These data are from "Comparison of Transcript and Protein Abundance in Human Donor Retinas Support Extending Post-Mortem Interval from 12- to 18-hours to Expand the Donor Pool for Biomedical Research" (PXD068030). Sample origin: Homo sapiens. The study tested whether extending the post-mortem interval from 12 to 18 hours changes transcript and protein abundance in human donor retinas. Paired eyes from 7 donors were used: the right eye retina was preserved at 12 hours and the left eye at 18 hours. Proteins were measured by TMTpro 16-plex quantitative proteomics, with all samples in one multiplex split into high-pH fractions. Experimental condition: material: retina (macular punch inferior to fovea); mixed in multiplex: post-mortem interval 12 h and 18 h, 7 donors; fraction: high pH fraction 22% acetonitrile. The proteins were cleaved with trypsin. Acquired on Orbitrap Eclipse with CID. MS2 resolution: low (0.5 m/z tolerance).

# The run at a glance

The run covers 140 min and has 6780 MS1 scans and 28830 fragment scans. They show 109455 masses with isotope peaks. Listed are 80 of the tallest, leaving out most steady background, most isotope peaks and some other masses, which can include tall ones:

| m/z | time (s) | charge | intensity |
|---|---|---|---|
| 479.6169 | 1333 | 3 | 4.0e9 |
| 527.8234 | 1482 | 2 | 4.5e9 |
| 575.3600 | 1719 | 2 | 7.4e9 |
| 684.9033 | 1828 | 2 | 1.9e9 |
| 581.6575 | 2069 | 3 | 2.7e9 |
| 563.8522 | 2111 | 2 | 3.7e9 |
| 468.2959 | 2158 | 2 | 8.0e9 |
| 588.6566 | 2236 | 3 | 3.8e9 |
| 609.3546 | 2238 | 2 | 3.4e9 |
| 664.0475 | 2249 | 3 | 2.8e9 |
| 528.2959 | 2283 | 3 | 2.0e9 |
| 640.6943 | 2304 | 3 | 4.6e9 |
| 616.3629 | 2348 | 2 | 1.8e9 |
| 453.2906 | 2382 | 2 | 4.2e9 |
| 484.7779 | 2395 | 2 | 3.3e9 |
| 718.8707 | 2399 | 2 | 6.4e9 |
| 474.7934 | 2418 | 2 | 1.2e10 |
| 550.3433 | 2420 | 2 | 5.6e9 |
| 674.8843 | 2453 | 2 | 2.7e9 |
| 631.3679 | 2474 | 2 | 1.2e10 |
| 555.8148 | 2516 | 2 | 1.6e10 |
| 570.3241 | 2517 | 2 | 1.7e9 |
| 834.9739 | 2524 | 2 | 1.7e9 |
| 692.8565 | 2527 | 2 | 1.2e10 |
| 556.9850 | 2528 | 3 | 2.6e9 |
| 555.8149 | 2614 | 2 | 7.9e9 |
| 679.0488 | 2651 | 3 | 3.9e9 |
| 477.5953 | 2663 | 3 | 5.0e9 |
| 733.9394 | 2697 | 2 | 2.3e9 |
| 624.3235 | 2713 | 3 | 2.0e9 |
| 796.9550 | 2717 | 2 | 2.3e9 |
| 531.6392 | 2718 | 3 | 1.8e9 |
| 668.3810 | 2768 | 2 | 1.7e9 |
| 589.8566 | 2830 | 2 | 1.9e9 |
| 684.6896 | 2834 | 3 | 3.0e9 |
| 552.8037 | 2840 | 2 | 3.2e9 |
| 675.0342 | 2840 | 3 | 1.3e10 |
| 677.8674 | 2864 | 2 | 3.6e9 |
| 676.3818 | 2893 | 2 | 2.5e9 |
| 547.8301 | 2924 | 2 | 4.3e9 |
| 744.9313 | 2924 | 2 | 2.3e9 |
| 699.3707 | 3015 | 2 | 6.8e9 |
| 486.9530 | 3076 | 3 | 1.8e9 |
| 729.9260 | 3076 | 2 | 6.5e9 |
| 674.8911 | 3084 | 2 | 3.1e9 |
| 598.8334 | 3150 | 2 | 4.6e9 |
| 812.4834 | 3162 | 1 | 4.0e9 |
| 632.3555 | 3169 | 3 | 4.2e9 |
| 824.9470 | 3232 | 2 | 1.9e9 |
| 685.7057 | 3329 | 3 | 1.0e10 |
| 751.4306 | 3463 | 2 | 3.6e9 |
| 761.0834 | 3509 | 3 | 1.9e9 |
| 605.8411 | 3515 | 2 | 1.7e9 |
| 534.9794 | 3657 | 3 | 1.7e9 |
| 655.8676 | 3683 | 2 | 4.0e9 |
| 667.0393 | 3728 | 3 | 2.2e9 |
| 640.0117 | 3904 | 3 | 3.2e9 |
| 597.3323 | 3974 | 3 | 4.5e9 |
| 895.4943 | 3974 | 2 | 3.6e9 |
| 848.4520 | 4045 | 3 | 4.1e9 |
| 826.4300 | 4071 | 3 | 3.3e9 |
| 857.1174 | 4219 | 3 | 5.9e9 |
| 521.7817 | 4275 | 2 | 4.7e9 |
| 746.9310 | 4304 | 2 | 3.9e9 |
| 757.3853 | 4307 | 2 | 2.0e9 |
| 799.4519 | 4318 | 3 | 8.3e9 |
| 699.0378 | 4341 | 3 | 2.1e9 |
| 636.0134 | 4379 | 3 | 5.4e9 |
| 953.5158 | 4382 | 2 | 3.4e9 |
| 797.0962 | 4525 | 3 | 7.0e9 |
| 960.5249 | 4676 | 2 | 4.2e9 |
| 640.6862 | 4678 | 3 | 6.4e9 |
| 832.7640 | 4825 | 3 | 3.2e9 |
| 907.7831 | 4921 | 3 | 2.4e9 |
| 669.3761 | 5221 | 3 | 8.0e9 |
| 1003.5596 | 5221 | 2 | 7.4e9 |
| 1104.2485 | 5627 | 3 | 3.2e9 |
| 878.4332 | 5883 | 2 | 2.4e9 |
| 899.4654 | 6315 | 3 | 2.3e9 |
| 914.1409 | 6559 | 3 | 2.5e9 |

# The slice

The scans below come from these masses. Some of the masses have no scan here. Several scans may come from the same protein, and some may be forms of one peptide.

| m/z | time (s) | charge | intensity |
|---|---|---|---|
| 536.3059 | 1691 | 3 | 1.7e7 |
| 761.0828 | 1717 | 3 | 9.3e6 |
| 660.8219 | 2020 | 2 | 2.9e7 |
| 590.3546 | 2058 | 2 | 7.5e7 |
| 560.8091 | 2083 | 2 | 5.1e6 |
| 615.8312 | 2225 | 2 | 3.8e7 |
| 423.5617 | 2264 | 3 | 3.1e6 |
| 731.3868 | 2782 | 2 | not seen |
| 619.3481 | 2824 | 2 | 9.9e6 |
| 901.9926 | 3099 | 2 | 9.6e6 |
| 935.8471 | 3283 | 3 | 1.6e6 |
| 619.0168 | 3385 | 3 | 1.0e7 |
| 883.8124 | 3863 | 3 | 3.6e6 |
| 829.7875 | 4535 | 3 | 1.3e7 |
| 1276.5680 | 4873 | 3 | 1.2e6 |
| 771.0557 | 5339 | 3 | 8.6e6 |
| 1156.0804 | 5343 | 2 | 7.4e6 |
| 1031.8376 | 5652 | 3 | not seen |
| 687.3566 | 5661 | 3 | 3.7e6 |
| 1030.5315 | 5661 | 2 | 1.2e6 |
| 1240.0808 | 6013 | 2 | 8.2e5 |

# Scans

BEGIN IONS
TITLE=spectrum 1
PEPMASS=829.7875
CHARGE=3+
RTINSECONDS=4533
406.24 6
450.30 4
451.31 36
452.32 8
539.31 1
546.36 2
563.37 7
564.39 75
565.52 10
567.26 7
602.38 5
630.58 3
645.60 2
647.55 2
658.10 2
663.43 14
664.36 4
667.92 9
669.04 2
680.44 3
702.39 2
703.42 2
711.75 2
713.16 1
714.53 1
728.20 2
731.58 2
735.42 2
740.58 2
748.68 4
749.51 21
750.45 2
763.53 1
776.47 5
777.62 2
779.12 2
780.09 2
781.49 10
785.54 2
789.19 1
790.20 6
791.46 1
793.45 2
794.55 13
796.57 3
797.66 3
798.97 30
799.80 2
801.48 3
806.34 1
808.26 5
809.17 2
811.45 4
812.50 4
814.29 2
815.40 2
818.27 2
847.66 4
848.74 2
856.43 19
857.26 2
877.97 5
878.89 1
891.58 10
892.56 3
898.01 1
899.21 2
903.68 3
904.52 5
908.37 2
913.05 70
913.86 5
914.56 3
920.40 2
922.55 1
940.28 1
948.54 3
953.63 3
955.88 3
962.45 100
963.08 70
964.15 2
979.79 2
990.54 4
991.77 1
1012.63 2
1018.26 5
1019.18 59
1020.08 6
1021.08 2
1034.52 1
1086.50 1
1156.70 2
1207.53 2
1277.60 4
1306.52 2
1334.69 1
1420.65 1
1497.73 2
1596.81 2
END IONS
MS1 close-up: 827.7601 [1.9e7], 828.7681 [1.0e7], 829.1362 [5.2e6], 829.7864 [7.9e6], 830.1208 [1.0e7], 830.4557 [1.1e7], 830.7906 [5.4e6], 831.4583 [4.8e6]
Labelled peaks:
- 406.24: b1
- 451.31: y1
- 452.32: y1 M+1
- 564.39: y2
- 565.52: y2 M+1
- 602.38: b3
- 663.43: y3
- 664.36: y3 M+1
- 667.92: b10(2+)
- 703.42: b4
- 749.51: b11(2+)
- 776.47: y4
- 777.62: y4 M+1
- 798.97: b12(2+)
- 856.43: b13(2+)
- 891.58: y5
- 892.56: y5 M+1
- 913.05: b14(2+)
- 953.63: b15-H2O(2+)
- 962.45: b15(2+)
- 990.54: y6
- 1019.18: b16(2+)
- 1277.60: b9
- 1497.73: b11
- 1596.81: b12
ID: [TMTpro]-TPVTSDEDQGYVDLVIK[TMTpro] [0.99]

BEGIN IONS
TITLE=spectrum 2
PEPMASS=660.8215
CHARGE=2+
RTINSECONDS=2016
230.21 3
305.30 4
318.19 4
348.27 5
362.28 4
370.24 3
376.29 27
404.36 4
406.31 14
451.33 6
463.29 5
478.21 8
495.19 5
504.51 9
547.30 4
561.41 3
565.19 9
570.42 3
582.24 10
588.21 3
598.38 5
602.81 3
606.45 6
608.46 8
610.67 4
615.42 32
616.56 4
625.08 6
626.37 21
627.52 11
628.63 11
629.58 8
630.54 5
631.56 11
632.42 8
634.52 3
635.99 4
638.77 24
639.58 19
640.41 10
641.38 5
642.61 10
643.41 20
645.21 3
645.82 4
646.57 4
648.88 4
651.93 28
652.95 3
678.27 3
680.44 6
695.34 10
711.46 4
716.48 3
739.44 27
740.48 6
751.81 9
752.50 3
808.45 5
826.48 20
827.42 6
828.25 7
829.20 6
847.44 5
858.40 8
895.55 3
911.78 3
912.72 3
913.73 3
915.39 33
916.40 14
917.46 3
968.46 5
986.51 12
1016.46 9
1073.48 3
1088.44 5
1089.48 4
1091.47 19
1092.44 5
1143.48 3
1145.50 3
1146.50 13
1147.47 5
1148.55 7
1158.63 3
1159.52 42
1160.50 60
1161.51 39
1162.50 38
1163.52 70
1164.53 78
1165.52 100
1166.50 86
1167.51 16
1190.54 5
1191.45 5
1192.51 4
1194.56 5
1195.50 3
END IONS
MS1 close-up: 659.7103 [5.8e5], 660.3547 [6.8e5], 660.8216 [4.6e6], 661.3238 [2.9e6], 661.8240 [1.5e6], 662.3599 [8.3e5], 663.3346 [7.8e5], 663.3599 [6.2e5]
Labelled peaks:
- 318.19: y2-NH3
- 406.31: b1
- 463.29: b2
- 478.21: y3-NH3
- 495.19: y3
- 565.19: y4-NH3
- 582.24: y4
- 598.38: a3
- 626.37: b3
- 627.52: b3 M+1
- 651.93: parent-H2O(2+)
- 678.27: y5-NH3
- 695.34: y5
- 711.46: a4
- 739.44: b4
- 740.48: b4 M+1
- 808.45: b5-H2O
- 826.48: b5
- 827.42: b5 M+1
- 858.40: y6
- 915.39: y7
- 916.40: y7 M+1
- 968.46: b6-H2O
- 986.51: b6
- 1146.50: b7
- 1147.47: b7 M+1
ID: [TMTpro]-TGYLSC[Carbamidomethyl]C[Carbamidomethyl]R [0.99]

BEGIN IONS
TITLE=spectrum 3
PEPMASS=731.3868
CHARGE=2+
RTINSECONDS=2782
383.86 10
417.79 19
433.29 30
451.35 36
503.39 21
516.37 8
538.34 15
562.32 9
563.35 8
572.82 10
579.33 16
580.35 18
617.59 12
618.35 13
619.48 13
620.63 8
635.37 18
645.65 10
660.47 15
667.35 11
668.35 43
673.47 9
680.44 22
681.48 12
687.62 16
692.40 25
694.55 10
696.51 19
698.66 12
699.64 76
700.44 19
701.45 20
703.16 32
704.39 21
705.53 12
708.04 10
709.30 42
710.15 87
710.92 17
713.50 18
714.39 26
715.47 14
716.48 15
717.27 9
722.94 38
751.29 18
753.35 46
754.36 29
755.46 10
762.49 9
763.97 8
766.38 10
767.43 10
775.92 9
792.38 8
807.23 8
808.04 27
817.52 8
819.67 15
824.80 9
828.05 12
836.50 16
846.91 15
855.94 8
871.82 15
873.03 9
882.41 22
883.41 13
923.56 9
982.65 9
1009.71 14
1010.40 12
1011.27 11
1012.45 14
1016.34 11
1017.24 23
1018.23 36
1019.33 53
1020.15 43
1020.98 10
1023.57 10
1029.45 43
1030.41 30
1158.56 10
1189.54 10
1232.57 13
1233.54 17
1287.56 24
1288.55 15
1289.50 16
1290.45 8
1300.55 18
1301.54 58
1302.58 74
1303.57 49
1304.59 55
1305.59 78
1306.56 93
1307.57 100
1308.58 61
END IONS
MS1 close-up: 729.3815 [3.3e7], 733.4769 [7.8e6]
Labelled peaks:
- 433.29: b1
- 562.32: b2-H2O
- 580.35: b2
- 692.40: b3-NH3
- 696.51: y6
- 709.30: b3
- 753.35: y7
- 754.36: y7 M+1
- 766.38: b4
- 882.41: y8
- 883.41: y8 M+1
- 1029.45: y9
- 1030.41: y9 M+1
- 1287.56: b9
- 1288.55: b9 M+1
ID: [TMTpro]-QFEGSTSFVR [0.75]

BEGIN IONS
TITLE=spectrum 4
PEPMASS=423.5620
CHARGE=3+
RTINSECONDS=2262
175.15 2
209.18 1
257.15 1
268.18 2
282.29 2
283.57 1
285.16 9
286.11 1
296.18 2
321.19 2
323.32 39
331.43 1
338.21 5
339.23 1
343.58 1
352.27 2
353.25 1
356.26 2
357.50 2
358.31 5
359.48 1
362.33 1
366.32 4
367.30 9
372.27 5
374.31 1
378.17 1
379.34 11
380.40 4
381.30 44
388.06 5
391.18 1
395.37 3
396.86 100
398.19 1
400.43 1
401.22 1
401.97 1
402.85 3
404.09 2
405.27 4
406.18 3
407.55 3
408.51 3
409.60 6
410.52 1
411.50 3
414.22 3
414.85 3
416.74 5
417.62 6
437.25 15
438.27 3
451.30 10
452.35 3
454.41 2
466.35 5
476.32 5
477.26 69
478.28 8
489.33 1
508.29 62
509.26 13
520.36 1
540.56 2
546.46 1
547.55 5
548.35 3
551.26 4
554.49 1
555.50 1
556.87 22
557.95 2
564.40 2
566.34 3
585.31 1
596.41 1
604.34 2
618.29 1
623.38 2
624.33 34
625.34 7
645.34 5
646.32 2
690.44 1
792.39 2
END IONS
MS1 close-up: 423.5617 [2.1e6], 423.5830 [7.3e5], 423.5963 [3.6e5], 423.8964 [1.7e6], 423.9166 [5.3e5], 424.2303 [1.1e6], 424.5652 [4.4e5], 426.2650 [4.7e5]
Labelled peaks:
- 323.32: y5(2+)
- 338.21: y2
- 381.30: b4(2+)
- 396.86: y6(2+)
- 416.74: b5(2+)
- 437.25: y3
- 438.27: y3 M+1
- 466.35: b6(2+)
- 477.26: b2
- 478.28: b2 M+1
- 508.29: y4
- 509.26: y4 M+1
- 624.33: b3
- 625.34: b3 M+1
- 645.34: y5
- 646.32: y5 M+1
- 792.39: y6
ID: [TMTpro]-GN[Deamidated]FHAVYR [0.99]

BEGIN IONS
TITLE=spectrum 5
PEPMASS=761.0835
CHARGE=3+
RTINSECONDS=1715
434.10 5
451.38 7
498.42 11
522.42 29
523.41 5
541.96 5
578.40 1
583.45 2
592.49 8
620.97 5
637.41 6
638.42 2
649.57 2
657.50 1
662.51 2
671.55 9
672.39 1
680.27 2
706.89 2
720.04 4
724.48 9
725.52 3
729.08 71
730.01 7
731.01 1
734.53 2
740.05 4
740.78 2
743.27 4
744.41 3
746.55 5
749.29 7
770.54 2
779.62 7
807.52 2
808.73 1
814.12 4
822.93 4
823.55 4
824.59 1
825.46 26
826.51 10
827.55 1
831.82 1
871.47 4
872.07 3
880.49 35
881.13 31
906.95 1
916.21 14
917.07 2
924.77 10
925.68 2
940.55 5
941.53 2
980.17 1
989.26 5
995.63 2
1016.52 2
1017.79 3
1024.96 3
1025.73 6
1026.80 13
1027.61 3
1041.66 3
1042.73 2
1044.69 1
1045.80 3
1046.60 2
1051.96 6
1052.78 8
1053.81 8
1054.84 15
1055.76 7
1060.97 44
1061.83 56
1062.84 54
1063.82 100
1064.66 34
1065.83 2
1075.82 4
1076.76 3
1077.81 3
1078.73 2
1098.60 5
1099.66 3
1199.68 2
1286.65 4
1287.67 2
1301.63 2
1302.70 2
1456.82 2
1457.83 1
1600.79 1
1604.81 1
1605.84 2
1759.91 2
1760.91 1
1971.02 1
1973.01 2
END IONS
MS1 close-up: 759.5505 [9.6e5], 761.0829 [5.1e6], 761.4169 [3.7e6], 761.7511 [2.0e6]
Labelled peaks:
- 451.38: y1
- 498.42: b3(2+)
- 522.42: y2
- 523.41: y2 M+1
- 592.49: b5(2+)
- 620.97: b6(2+)
- 637.41: y3
- 638.42: y3 M+1
- 671.55: b7(2+)
- 720.04: b8-H2O(2+)
- 724.48: y4
- 725.52: y4 M+1
- 729.08: b8(2+)
- 770.54: b9-H2O(2+)
- 779.62: b9(2+)
- 814.12: b10-H2O(2+)
- 822.93: b10(2+)
- 825.46: y5
- 826.51: y5 M+1
- 871.47: b11-H2O(2+)
- 880.49: b11(2+)
- 916.21: b12(2+)
- 924.77: y12(2+)
- 940.55: y6
- 941.53: y6 M+1
- 1041.66: y7
- 1042.73: y7 M+1
- 1054.84: a4
- 1098.60: y8
- 1099.66: y8 M+1
- 1199.68: y9
- 1286.65: y10
- 1287.67: y10 M+1
- 1456.82: b8
- 1457.83: b8 M+1
- 1759.91: b11
- 1760.91: b11 M+1
ID: [TMTpro]-EK[TMTpro]ESTGTDTSDAK[TMTpro] [0.99]

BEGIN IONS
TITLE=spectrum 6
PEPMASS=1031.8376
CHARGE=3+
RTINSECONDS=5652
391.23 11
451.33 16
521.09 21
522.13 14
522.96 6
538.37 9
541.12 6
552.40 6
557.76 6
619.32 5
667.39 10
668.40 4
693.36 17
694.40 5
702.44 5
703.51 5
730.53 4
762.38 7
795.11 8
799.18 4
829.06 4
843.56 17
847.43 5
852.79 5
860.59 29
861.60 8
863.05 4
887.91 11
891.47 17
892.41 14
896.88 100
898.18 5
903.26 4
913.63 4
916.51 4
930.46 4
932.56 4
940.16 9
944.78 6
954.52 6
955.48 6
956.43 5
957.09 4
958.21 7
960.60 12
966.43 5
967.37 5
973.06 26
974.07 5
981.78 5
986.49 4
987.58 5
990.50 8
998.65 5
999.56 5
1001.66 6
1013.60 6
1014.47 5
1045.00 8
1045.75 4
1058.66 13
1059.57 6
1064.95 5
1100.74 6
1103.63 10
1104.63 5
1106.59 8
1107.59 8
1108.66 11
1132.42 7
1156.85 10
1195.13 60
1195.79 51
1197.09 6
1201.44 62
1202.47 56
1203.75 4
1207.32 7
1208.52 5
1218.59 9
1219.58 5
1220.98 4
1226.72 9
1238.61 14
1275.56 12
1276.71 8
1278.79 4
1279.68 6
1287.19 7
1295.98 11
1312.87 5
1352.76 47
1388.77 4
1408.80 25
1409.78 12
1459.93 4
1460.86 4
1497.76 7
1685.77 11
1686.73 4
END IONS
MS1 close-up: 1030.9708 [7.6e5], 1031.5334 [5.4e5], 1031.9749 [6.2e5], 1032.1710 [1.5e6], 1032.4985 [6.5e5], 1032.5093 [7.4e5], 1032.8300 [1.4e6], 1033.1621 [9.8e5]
Labelled peaks:
- 693.36: b3
- 694.40: b3 M+1
- 730.53: y13(2+)
- 762.38: y6
- 843.56: y15(2+)
- 847.43: b5
- 891.47: y7
- 932.56: a6
- 960.60: b6
- 990.50: y8
- 1058.66: y19-H2O(2+)
- 1103.63: y9
- 1195.13: b20(2+)
- 1201.44: y22(2+)
- 1218.59: y10
- 1219.58: y10 M+1
- 1275.56: y11
- 1276.71: y11 M+1
- 1279.68: b9
- 1388.77: y12
- 1408.80: b10
- 1409.78: b10 M+1
- 1685.77: y15
- 1686.73: y15 M+1
ID: [TMTpro]-IC[Carbamidomethyl]DPGLTAFEPEALGN[Deamidated]LVEGMDFHR [0.95]

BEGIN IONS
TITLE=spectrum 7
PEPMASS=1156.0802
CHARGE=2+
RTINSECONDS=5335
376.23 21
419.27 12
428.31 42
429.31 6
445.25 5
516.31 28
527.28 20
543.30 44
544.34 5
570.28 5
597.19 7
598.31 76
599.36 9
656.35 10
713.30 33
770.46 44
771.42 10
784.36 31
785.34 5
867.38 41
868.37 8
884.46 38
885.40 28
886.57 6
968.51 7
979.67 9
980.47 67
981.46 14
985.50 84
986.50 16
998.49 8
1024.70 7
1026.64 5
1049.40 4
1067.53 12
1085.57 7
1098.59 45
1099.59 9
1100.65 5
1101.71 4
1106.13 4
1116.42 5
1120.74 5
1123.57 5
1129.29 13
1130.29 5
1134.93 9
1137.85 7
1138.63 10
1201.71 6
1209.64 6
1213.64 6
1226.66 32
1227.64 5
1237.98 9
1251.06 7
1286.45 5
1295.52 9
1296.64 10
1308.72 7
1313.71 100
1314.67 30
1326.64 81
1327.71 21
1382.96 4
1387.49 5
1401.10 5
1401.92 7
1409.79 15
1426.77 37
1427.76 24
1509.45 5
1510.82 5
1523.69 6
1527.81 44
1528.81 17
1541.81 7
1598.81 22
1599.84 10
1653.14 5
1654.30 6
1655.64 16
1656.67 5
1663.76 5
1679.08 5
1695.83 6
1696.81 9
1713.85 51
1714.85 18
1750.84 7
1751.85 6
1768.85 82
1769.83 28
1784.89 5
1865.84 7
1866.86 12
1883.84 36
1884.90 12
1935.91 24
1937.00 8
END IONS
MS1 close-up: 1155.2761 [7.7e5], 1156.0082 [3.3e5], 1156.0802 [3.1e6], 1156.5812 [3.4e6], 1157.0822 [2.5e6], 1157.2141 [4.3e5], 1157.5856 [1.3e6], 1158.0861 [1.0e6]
Labelled peaks:
- 376.23: b1
- 428.31: y4
- 429.31: y4 M+1
- 527.28: b2
- 543.30: y5
- 544.34: y5 M+1
- 570.28: a3
- 598.31: b3
- 599.36: b3 M+1
- 656.35: y6
- 713.30: b4
- 770.46: y7
- 771.42: y7 M+1
- 784.36: b5
- 785.34: b5 M+1
- 867.38: b6-H2O
- 884.46: y8
- 885.40: b6
- 886.57: b6 M+1
- 980.47: b7-H2O
- 981.46: b7-H2O M+1
- 985.50: y9
- 986.50: y9 M+1
- 998.49: b7
- 1067.53: b8-H2O
- 1085.57: b8
- 1098.59: y10
- 1099.59: y10 M+1
- 1209.64: y11-NH3
- 1213.64: b9
- 1226.66: y11
- 1227.64: y11 M+1
- 1296.64: y12-NH3
- 1308.72: b10-H2O
- 1313.71: y12
- 1314.67: y12 M+1
- 1326.64: b10
- 1327.71: b10 M+1
- 1409.79: y13-NH3 or b11-H2O
- 1426.77: y13
- 1510.82: y14-NH3
- 1523.69: b12-H2O
- 1527.81: y14
- 1528.81: y14 M+1
- 1541.81: b12
- 1598.81: y15
- 1599.84: y15 M+1
- 1695.83: y16-H2O
- 1696.81: y16-NH3
- 1713.85: y16
- 1714.85: y16 M+1
- 1750.84: b14-H2O
- 1768.85: b14
- 1769.83: b14 M+1
- 1784.89: y17
- 1865.84: b15-H2O
- 1866.86: b15-NH3
- 1883.84: b15
- 1884.90: b15 M+1
- 1935.91: y18
- 1937.00: y18 M+1
ID: [TMTpro]-AC[Trioxidation]ADATLSQITNNIDPVGR [0.90]

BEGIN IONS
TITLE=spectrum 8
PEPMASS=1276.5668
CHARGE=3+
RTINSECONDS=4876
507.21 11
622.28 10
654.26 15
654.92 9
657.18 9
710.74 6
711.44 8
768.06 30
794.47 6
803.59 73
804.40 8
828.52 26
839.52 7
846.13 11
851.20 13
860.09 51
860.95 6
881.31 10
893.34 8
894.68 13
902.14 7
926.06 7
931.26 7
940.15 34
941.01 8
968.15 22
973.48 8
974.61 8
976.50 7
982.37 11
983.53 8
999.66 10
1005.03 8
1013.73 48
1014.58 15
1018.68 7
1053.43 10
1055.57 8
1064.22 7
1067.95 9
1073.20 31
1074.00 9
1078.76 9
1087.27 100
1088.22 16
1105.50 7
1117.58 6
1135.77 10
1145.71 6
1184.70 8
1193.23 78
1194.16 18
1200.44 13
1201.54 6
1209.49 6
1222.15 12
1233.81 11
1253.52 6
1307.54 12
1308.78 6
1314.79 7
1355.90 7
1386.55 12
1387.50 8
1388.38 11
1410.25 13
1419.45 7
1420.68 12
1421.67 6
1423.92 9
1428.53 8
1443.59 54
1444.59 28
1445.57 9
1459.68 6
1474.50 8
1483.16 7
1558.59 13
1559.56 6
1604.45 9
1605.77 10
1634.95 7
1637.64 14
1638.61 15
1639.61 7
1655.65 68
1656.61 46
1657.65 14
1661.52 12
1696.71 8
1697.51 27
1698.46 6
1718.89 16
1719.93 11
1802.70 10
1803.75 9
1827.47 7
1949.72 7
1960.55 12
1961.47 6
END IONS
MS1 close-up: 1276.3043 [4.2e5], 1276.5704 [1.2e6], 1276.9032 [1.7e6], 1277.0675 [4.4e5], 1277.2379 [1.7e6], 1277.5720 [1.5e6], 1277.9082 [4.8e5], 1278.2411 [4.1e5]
Labelled peaks:
- 507.21: y4
- 622.28: y5
- 654.26: b9(2+)
- 768.06: b11(2+)
- 803.59: b12(2+)
- 828.52: y16(2+)
- 839.52: b5
- 860.09: b13(2+)
- 881.31: y8
- 902.14: y17(2+)
- 940.15: b14(2+)
- 976.50: b6
- 982.37: y9
- 983.53: y9 M+1
- 1013.73: b15(2+)
- 1053.43: y10
- 1055.57: y19(2+)
- 1087.27: b16(2+)
- 1105.50: b7
- 1135.77: b17(2+)
- 1193.23: b18(2+)
- 1200.44: y11
- 1201.54: y11 M+1
- 1253.52: y12-H2O
- 1307.54: b9
- 1314.79: b21(2+)
- 1386.55: y13
- 1387.50: y13 M+1
- 1388.38: b22(2+)
- 1420.68: b10
- 1421.67: b10 M+1
- 1423.92: b23(2+)
- 1443.59: y14
- 1444.59: y14 M+1
- 1474.50: b24(2+)
- 1558.59: y15
- 1559.56: y15 M+1
- 1605.77: b12
- 1655.65: y16
- 1656.61: y16 M+1
- 1661.52: b28(2+)
- 1696.71: b29(2+)
- 1718.89: b13
- 1719.93: b13 M+1
- 1802.70: y17
- 1803.75: y17 M+1
- 1827.47: b31(2+)
- 1949.72: y18
ID: [TMTpro]-QTFTGHESDINAIC[Carbamidomethyl]FFPN[Deamidated]GN[Deamidated]AFATGSDDATC[Carbamidomethyl]R [0.98]

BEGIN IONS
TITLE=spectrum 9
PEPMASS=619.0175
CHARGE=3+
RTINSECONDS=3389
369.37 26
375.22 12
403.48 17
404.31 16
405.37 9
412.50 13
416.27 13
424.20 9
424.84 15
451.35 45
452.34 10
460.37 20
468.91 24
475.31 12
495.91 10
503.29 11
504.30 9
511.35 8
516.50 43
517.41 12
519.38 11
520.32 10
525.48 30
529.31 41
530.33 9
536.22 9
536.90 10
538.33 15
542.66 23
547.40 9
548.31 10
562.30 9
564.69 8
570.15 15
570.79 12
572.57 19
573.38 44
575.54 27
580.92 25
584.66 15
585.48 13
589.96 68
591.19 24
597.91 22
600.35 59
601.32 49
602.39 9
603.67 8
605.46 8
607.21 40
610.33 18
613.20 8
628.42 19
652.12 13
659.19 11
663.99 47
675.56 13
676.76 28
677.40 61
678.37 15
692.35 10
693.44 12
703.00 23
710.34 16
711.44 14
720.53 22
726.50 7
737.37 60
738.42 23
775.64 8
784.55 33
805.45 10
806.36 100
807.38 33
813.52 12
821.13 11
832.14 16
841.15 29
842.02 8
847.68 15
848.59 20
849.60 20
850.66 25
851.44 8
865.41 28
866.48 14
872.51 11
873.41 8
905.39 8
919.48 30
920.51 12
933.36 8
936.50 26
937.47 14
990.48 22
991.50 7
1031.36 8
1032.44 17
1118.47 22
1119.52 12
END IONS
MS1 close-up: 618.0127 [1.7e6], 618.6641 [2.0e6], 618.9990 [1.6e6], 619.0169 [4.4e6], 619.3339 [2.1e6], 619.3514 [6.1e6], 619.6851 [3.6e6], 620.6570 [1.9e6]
Labelled peaks:
- 416.27: y3
- 468.91: y8(2+)
- 475.31: b2
- 495.91: b7(2+)
- 511.35: y4-H2O
- 525.48: y9(2+)
- 529.31: y4
- 530.33: y4 M+1
- 562.30: b3
- 589.96: y10(2+)
- 600.35: y5
- 628.42: b9(2+)
- 663.99: b10(2+)
- 677.40: b4
- 678.37: b4 M+1
- 720.53: b11(2+)
- 726.50: y13(2+)
- 737.37: y6
- 738.42: y6 M+1
- 784.55: b12(2+)
- 806.36: b5
- 807.38: b5 M+1
- 841.15: b13(2+)
- 865.41: y7
- 866.48: y7 M+1
- 919.48: b6
- 920.51: b6 M+1
- 936.50: y8
- 937.47: y8 M+1
- 990.48: b7
- 991.50: b7 M+1
ID: [TMTpro]-VASDEIAQHALQLR [0.99]

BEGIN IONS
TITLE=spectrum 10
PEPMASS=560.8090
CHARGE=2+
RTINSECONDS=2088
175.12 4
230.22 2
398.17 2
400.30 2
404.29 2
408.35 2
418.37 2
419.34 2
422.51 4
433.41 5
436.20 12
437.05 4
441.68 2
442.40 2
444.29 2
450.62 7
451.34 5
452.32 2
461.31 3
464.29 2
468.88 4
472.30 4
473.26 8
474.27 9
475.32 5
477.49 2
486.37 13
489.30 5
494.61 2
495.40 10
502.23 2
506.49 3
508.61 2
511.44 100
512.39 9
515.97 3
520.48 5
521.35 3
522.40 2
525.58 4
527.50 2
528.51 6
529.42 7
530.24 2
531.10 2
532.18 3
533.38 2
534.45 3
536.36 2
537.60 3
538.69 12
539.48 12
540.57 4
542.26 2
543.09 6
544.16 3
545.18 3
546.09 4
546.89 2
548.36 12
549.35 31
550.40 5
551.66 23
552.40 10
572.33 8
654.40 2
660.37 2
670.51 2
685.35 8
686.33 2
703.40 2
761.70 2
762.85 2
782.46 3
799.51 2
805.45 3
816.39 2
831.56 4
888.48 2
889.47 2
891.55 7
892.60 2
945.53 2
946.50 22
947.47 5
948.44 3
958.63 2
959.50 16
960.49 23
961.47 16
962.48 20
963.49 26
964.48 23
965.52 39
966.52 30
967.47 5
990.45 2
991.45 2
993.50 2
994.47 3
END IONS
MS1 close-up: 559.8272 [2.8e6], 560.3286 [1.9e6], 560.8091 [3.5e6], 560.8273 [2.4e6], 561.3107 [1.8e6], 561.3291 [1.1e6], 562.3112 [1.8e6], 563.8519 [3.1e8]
Labelled peaks:
- 175.12: y1
- 436.20: b1
- 437.05: b1 M+1
- 549.35: b2
- 550.40: b2 M+1
- 551.66: parent-H2O(2+)
- 572.33: y5
- 685.35: y6
- 686.33: y6 M+1
- 703.40: b4
- 831.56: b5
- 946.50: b6
- 947.47: b6 M+1
ID: [TMTpro]-MLPGQDR [0.90]

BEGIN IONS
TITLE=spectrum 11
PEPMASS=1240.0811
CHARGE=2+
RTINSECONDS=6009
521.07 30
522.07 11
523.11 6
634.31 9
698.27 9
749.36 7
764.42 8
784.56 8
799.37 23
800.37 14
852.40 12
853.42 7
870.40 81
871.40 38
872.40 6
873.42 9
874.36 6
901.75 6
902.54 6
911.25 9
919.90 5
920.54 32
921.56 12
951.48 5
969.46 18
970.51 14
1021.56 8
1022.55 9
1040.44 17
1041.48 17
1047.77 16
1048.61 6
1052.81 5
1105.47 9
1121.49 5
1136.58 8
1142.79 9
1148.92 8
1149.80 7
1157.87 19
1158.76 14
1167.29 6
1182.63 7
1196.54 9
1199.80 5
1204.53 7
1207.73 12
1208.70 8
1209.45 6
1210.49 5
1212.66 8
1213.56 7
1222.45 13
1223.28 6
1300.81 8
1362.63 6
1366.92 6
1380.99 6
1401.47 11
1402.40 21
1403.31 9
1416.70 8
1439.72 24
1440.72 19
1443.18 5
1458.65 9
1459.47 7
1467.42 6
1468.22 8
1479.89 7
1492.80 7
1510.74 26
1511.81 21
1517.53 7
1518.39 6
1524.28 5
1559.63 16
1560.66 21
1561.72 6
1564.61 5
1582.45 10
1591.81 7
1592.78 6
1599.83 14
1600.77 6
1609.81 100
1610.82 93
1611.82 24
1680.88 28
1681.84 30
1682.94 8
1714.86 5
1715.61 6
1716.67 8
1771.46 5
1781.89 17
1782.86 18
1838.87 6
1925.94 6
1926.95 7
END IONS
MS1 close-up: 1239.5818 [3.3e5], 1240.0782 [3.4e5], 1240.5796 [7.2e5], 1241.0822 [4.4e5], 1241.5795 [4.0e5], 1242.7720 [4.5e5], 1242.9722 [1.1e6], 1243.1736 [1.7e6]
Labelled peaks:
- 634.31: b3-NH3
- 698.27: y6
- 764.42: b4
- 799.37: y7
- 800.37: y7 M+1
- 852.40: y8-H2O
- 853.42: y8-H2O M+1
- 870.40: y8
- 871.40: y8 M+1
- 902.54: b6-H2O
- 920.54: b6
- 921.56: b6 M+1
- 951.48: y9-H2O
- 969.46: y9
- 970.51: y9 M+1
- 1021.56: b7
- 1022.55: y10-H2O
- 1040.44: y10
- 1136.58: b8
- 1439.72: b11
- 1440.72: b11 M+1
- 1458.65: y14
- 1459.47: y14 M+1
- 1492.80: b12-H2O
- 1510.74: b12
- 1511.81: b12 M+1
- 1559.63: y15
- 1591.81: b13-H2O
- 1592.78: b13-H2O M+1
- 1609.81: b13
- 1610.82: b13 M+1
- 1680.88: b14
- 1681.84: b14 M+1
- 1781.89: b15
- 1782.86: b15 M+1
- 1838.87: b16
- 1925.94: b17
- 1926.95: b17 M+1
ID: [TMTpro]-VSC[Carbamidomethyl]LGVTDDGMAVATGSWDSF [0.99]

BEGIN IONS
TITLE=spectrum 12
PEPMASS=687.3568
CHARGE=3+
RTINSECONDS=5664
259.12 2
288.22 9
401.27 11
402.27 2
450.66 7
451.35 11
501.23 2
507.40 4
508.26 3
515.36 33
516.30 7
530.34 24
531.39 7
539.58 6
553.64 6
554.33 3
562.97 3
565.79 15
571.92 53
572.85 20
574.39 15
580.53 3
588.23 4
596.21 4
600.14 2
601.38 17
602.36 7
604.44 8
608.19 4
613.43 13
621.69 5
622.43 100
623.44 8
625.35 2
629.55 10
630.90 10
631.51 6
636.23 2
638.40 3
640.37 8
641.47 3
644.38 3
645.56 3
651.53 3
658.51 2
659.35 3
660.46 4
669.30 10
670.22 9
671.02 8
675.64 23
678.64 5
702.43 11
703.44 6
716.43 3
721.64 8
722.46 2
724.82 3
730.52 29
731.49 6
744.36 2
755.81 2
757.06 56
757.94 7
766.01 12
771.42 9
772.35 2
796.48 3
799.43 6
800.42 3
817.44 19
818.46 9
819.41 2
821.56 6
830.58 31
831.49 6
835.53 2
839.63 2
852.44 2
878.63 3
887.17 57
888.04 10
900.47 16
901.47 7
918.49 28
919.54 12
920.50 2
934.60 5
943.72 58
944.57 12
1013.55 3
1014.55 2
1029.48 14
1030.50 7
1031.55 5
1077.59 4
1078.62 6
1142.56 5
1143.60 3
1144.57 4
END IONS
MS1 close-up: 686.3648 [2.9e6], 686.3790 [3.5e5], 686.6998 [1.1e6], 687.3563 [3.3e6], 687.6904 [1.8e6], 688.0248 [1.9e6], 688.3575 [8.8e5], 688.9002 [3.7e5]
Labelled peaks:
- 288.22: y2
- 401.27: y3
- 402.27: y3 M+1
- 515.36: b6(2+)
- 530.34: y4
- 531.39: y4 M+1
- 571.92: b7(2+)
- 601.38: y5
- 602.36: y5 M+1
- 613.43: b8-H2O(2+)
- 622.43: b8(2+)
- 640.37: b3
- 641.47: b3 M+1
- 702.43: y6
- 703.44: y6 M+1
- 730.52: b10(2+)
- 757.06: b11-H2O(2+)
- 766.01: b11(2+)
- 771.42: b4
- 772.35: b4 M+1
- 817.44: y7
- 818.46: y7 M+1
- 830.58: b12(2+)
- 887.17: b13(2+)
- 900.47: b5
- 918.49: y8
- 919.54: y8 M+1
- 943.72: b14(2+)
- 1029.48: b6
- 1030.50: b6 M+1
- 1142.56: b7
ID: [TMTpro]-STFMEELTDTAEIIR [0.99]

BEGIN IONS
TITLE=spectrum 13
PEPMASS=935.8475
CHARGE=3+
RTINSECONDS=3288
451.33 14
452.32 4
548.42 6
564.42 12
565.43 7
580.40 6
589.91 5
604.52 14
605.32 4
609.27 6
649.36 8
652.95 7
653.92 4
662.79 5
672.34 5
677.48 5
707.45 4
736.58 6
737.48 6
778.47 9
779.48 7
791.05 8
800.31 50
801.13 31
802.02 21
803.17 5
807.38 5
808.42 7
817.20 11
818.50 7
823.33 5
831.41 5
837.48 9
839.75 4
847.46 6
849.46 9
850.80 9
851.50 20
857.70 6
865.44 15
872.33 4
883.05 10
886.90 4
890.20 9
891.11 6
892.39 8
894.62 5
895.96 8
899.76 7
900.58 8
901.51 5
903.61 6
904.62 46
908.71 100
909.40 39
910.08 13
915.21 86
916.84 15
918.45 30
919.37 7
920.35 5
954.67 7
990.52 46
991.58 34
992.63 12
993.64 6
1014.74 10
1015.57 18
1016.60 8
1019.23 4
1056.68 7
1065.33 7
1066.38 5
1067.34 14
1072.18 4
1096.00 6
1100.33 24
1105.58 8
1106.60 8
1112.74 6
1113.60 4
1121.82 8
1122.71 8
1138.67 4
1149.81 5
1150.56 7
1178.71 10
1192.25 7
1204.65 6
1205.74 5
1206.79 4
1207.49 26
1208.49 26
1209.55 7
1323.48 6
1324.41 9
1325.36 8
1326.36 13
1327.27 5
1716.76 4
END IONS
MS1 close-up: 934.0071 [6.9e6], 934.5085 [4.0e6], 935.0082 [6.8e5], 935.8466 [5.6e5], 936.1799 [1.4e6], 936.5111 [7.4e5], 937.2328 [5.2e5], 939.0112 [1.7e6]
Labelled peaks:
- 451.33: y1
- 452.32: y1 M+1
- 564.42: y2
- 604.52: b9(2+)
- 652.95: b10(2+)
- 677.48: y3
- 778.47: y4
- 791.05: y12-H2O(2+)
- 800.31: y12(2+)
- 850.80: b14(2+)
- 900.58: y14(2+)
- 908.71: b15(2+)
- 990.52: y6
- 991.58: y6 M+1
- 1014.74: b17(2+)
- 1105.58: y7
- 1121.82: b19(2+)
- 1204.65: y8
- 1205.74: y8 M+1
- 1207.49: b9
ID: [TMTpro]-RVNSASSSNPPAEVDPDTILK[TMTpro] [0.99]

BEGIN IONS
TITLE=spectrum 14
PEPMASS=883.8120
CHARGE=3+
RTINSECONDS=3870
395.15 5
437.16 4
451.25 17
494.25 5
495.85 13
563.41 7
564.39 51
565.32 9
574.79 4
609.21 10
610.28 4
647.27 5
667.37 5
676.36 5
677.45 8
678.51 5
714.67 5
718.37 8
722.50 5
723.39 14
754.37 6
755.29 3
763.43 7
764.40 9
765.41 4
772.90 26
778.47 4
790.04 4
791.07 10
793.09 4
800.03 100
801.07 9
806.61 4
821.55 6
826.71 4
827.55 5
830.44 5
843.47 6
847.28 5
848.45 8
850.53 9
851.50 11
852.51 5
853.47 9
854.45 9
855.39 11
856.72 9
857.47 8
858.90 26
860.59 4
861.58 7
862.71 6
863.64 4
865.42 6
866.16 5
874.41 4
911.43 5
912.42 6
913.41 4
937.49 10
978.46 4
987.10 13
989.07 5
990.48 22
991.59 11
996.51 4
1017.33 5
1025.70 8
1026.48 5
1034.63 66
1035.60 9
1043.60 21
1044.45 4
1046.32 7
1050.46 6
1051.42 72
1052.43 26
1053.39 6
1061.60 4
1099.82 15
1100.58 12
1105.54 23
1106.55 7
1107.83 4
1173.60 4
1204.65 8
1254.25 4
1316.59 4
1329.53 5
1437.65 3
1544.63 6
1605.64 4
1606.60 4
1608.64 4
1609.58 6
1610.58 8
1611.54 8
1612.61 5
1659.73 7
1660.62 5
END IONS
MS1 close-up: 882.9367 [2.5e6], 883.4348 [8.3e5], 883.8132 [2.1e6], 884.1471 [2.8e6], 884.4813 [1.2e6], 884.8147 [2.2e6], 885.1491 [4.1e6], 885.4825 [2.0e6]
Compared with scan 13, this peptide measures about 156.11 Da lighter. Shared peaks include scan 13's y1, y2, y3, y4, y6, y7, y8 and y12(2+). Shifted by that mass, divided by the ion's charge: that scan's b9 to 1051.42 (b8 here), b14(2+) to 772.90 (b13(2+) here), b15(2+) to 830.44 (b14(2+) here), b19(2+) to 1043.60 (b18(2+) here).
Labelled peaks:
- 451.25: y1
- 495.85: y6(2+)
- 564.39: y2
- 565.32: y2 M+1
- 676.36: b4
- 677.45: y3
- 678.51: y3 M+1
- 723.39: b12(2+)
- 763.43: b5
- 772.90: b13(2+)
- 778.47: y4
- 791.07: y12-H2O(2+)
- 800.03: y12(2+)
- 830.44: b14(2+)
- 848.45: y13-NH3(2+) or y13-H2O(2+)
- 850.53: b6
- 856.72: y13(2+)
- 937.49: b7
- 987.10: b17(2+)
- 990.48: y6
- 991.59: y6 M+1
- 1034.63: b18-H2O(2+)
- 1043.60: b18(2+)
- 1051.42: b8
- 1052.43: b8 M+1
- 1099.82: b19(2+)
- 1105.54: y7
- 1106.55: y7 M+1
- 1204.65: y8
- 1316.59: b11
- 1544.63: b13
- 1659.73: b14
- 1660.62: b14 M+1
ID: [TMTpro]-VNSASSSNPPAEVDPDTILK[TMTpro] [0.99]

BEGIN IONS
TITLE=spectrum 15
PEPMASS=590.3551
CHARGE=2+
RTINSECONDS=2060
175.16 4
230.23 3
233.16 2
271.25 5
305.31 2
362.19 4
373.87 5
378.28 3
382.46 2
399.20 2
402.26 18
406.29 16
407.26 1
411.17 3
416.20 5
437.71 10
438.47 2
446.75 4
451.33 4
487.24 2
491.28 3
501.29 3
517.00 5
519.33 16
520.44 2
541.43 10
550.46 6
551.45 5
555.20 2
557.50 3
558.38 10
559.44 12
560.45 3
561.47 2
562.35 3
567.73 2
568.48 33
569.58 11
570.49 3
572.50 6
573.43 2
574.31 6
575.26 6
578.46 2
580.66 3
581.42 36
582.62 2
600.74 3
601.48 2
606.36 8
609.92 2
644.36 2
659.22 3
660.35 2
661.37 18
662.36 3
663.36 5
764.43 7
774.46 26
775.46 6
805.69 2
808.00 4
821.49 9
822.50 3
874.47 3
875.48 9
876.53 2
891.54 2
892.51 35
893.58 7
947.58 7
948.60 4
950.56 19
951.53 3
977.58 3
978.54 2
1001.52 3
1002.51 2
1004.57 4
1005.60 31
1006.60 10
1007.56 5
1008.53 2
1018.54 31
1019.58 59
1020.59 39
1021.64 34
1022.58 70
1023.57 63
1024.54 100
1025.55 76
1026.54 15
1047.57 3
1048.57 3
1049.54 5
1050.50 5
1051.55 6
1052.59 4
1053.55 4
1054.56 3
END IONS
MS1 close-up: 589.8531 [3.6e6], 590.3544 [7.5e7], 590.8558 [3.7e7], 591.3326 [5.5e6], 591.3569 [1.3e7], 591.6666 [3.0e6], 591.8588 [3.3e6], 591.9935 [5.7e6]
Labelled peaks:
- 175.16: y1
- 271.25: y2-NH3
- 378.28: a1
- 399.20: y4-NH3
- 406.29: b1
- 407.26: b1 M+1
- 416.20: y4
- 491.28: a2
- 501.29: b2-H2O
- 519.33: b2
- 520.44: b2 M+1
- 574.31: y6
- 578.46: a3
- 581.42: parent-H2O(2+)
- 606.36: b3
- 661.37: y7
- 662.36: y7 M+1
- 663.36: b4
- 764.43: b5
- 774.46: y8
- 775.46: y8 M+1
- 821.49: b6
- 822.50: b6 M+1
- 874.47: b7-H2O
- 875.48: b7-NH3
- 876.53: b7-NH3 M+1
- 892.51: b7
- 893.58: b7 M+1
- 977.58: a8
- 1005.60: b8
- 1006.60: b8 M+1
ID: [TMTpro]-TISGTGALR [0.99]

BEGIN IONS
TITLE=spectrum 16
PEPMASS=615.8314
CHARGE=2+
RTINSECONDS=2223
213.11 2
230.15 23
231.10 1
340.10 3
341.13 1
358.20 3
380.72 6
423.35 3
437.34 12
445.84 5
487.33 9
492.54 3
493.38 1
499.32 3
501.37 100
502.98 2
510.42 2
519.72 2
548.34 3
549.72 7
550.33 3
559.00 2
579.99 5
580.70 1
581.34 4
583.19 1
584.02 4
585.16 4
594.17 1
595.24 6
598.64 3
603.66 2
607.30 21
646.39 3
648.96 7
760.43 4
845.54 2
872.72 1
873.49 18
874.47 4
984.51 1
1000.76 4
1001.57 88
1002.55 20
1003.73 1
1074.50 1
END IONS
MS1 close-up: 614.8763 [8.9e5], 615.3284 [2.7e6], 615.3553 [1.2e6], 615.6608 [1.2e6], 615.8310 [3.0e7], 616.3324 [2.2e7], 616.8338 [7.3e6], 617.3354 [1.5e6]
Labelled peaks:
- 230.15: y2
- 340.10: y3-H2O
- 358.20: y3
- 380.72: b4(2+)
- 437.34: b5(2+)
- 499.32: b2
- 501.37: b6(2+)
- 646.39: b3
- 760.43: b4
- 845.54: a5
- 873.49: b5
- 874.47: b5 M+1
- 1001.57: b6
- 1002.55: b6 M+1
ID: [TMTpro]-GHFNIQPN [0.99]

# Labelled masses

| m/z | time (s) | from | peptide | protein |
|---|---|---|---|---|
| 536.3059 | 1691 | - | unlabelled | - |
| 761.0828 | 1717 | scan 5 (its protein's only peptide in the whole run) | [TMTpro]-EK[TMTpro]ESTGTDTSDAK[TMTpro] | GPRIN3 (rests on one peptide) |
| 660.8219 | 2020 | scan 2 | [TMTpro]-TGYLSC[Carbamidomethyl]C[Carbamidomethyl]R | GNB1 (or a close relative) |
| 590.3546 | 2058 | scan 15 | [TMTpro]-TISGTGALR | GOT2 |
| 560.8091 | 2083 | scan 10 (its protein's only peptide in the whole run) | [TMTpro]-MLPGQDR | CLUL1 (rests on one peptide) |
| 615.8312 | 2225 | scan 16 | [TMTpro]-GHFNIQPN | CYB5R1 |
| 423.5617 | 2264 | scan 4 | [TMTpro]-GN[Deamidated]FHAVYR | S100A8 |
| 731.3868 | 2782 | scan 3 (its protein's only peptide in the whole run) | [TMTpro]-QFEGSTSFVR (uncertain) | STXBP6, if the peptide is right (rests on one peptide) |
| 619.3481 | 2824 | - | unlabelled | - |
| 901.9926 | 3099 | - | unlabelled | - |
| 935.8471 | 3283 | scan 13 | [TMTpro]-RVNSASSSNPPAEVDPDTILK[TMTpro] | POLDIP3 |
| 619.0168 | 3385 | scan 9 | [TMTpro]-VASDEIAQHALQLR | CLPB |
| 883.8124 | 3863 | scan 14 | [TMTpro]-VNSASSSNPPAEVDPDTILK[TMTpro] | POLDIP3 |
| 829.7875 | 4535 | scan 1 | [TMTpro]-TPVTSDEDQGYVDLVIK[TMTpro] | CYB5R1 |
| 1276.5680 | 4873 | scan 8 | [TMTpro]-QTFTGHESDINAIC[Carbamidomethyl]FFPN[Deamidated]GN[Deamidated]AFATGSDDATC[Carbamidomethyl]R | GNB1 |
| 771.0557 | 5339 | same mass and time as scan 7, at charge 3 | [TMTpro]-AC[Trioxidation]ADATLSQITNNIDPVGR | GNB1 |
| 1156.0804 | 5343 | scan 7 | [TMTpro]-AC[Trioxidation]ADATLSQITNNIDPVGR | GNB1 |
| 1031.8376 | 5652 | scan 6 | [TMTpro]-IC[Carbamidomethyl]DPGLTAFEPEALGN[Deamidated]LVEGMDFHR | CAMK2D |
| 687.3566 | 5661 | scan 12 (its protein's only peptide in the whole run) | [TMTpro]-STFMEELTDTAEIIR | MSH3 (rests on one peptide) |
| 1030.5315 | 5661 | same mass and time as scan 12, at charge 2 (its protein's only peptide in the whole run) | [TMTpro]-STFMEELTDTAEIIR | MSH3 (rests on one peptide) |
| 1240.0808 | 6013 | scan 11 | [TMTpro]-VSC[Carbamidomethyl]LGVTDDGMAVATGSWDSF | GNB1 (or a close relative) |

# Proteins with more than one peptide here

- Scans 1 and 16: 2 peptides of NADH-cytochrome b5 reductase 1 (CYB5R1, Q9UHQ9). These scans cover residues 99-115 and 159-166 of its 305 residues.
- Scans 2, 7, 8 and 11: 4 peptides of Guanine nucleotide-binding protein G(I)/G(S)/G(T) subunit beta-1 (GNB1, P62873). These scans cover residues 24-42, 143-150, 220-251 and 315-335 of its 340 residues. 2 of the peptides could also come from a close relative.
- Scans 13 and 14: 2 peptides of Polymerase delta-interacting protein 3 (POLDIP3, Q9BY77). These scans cover residues 380-400 of its 421 residues.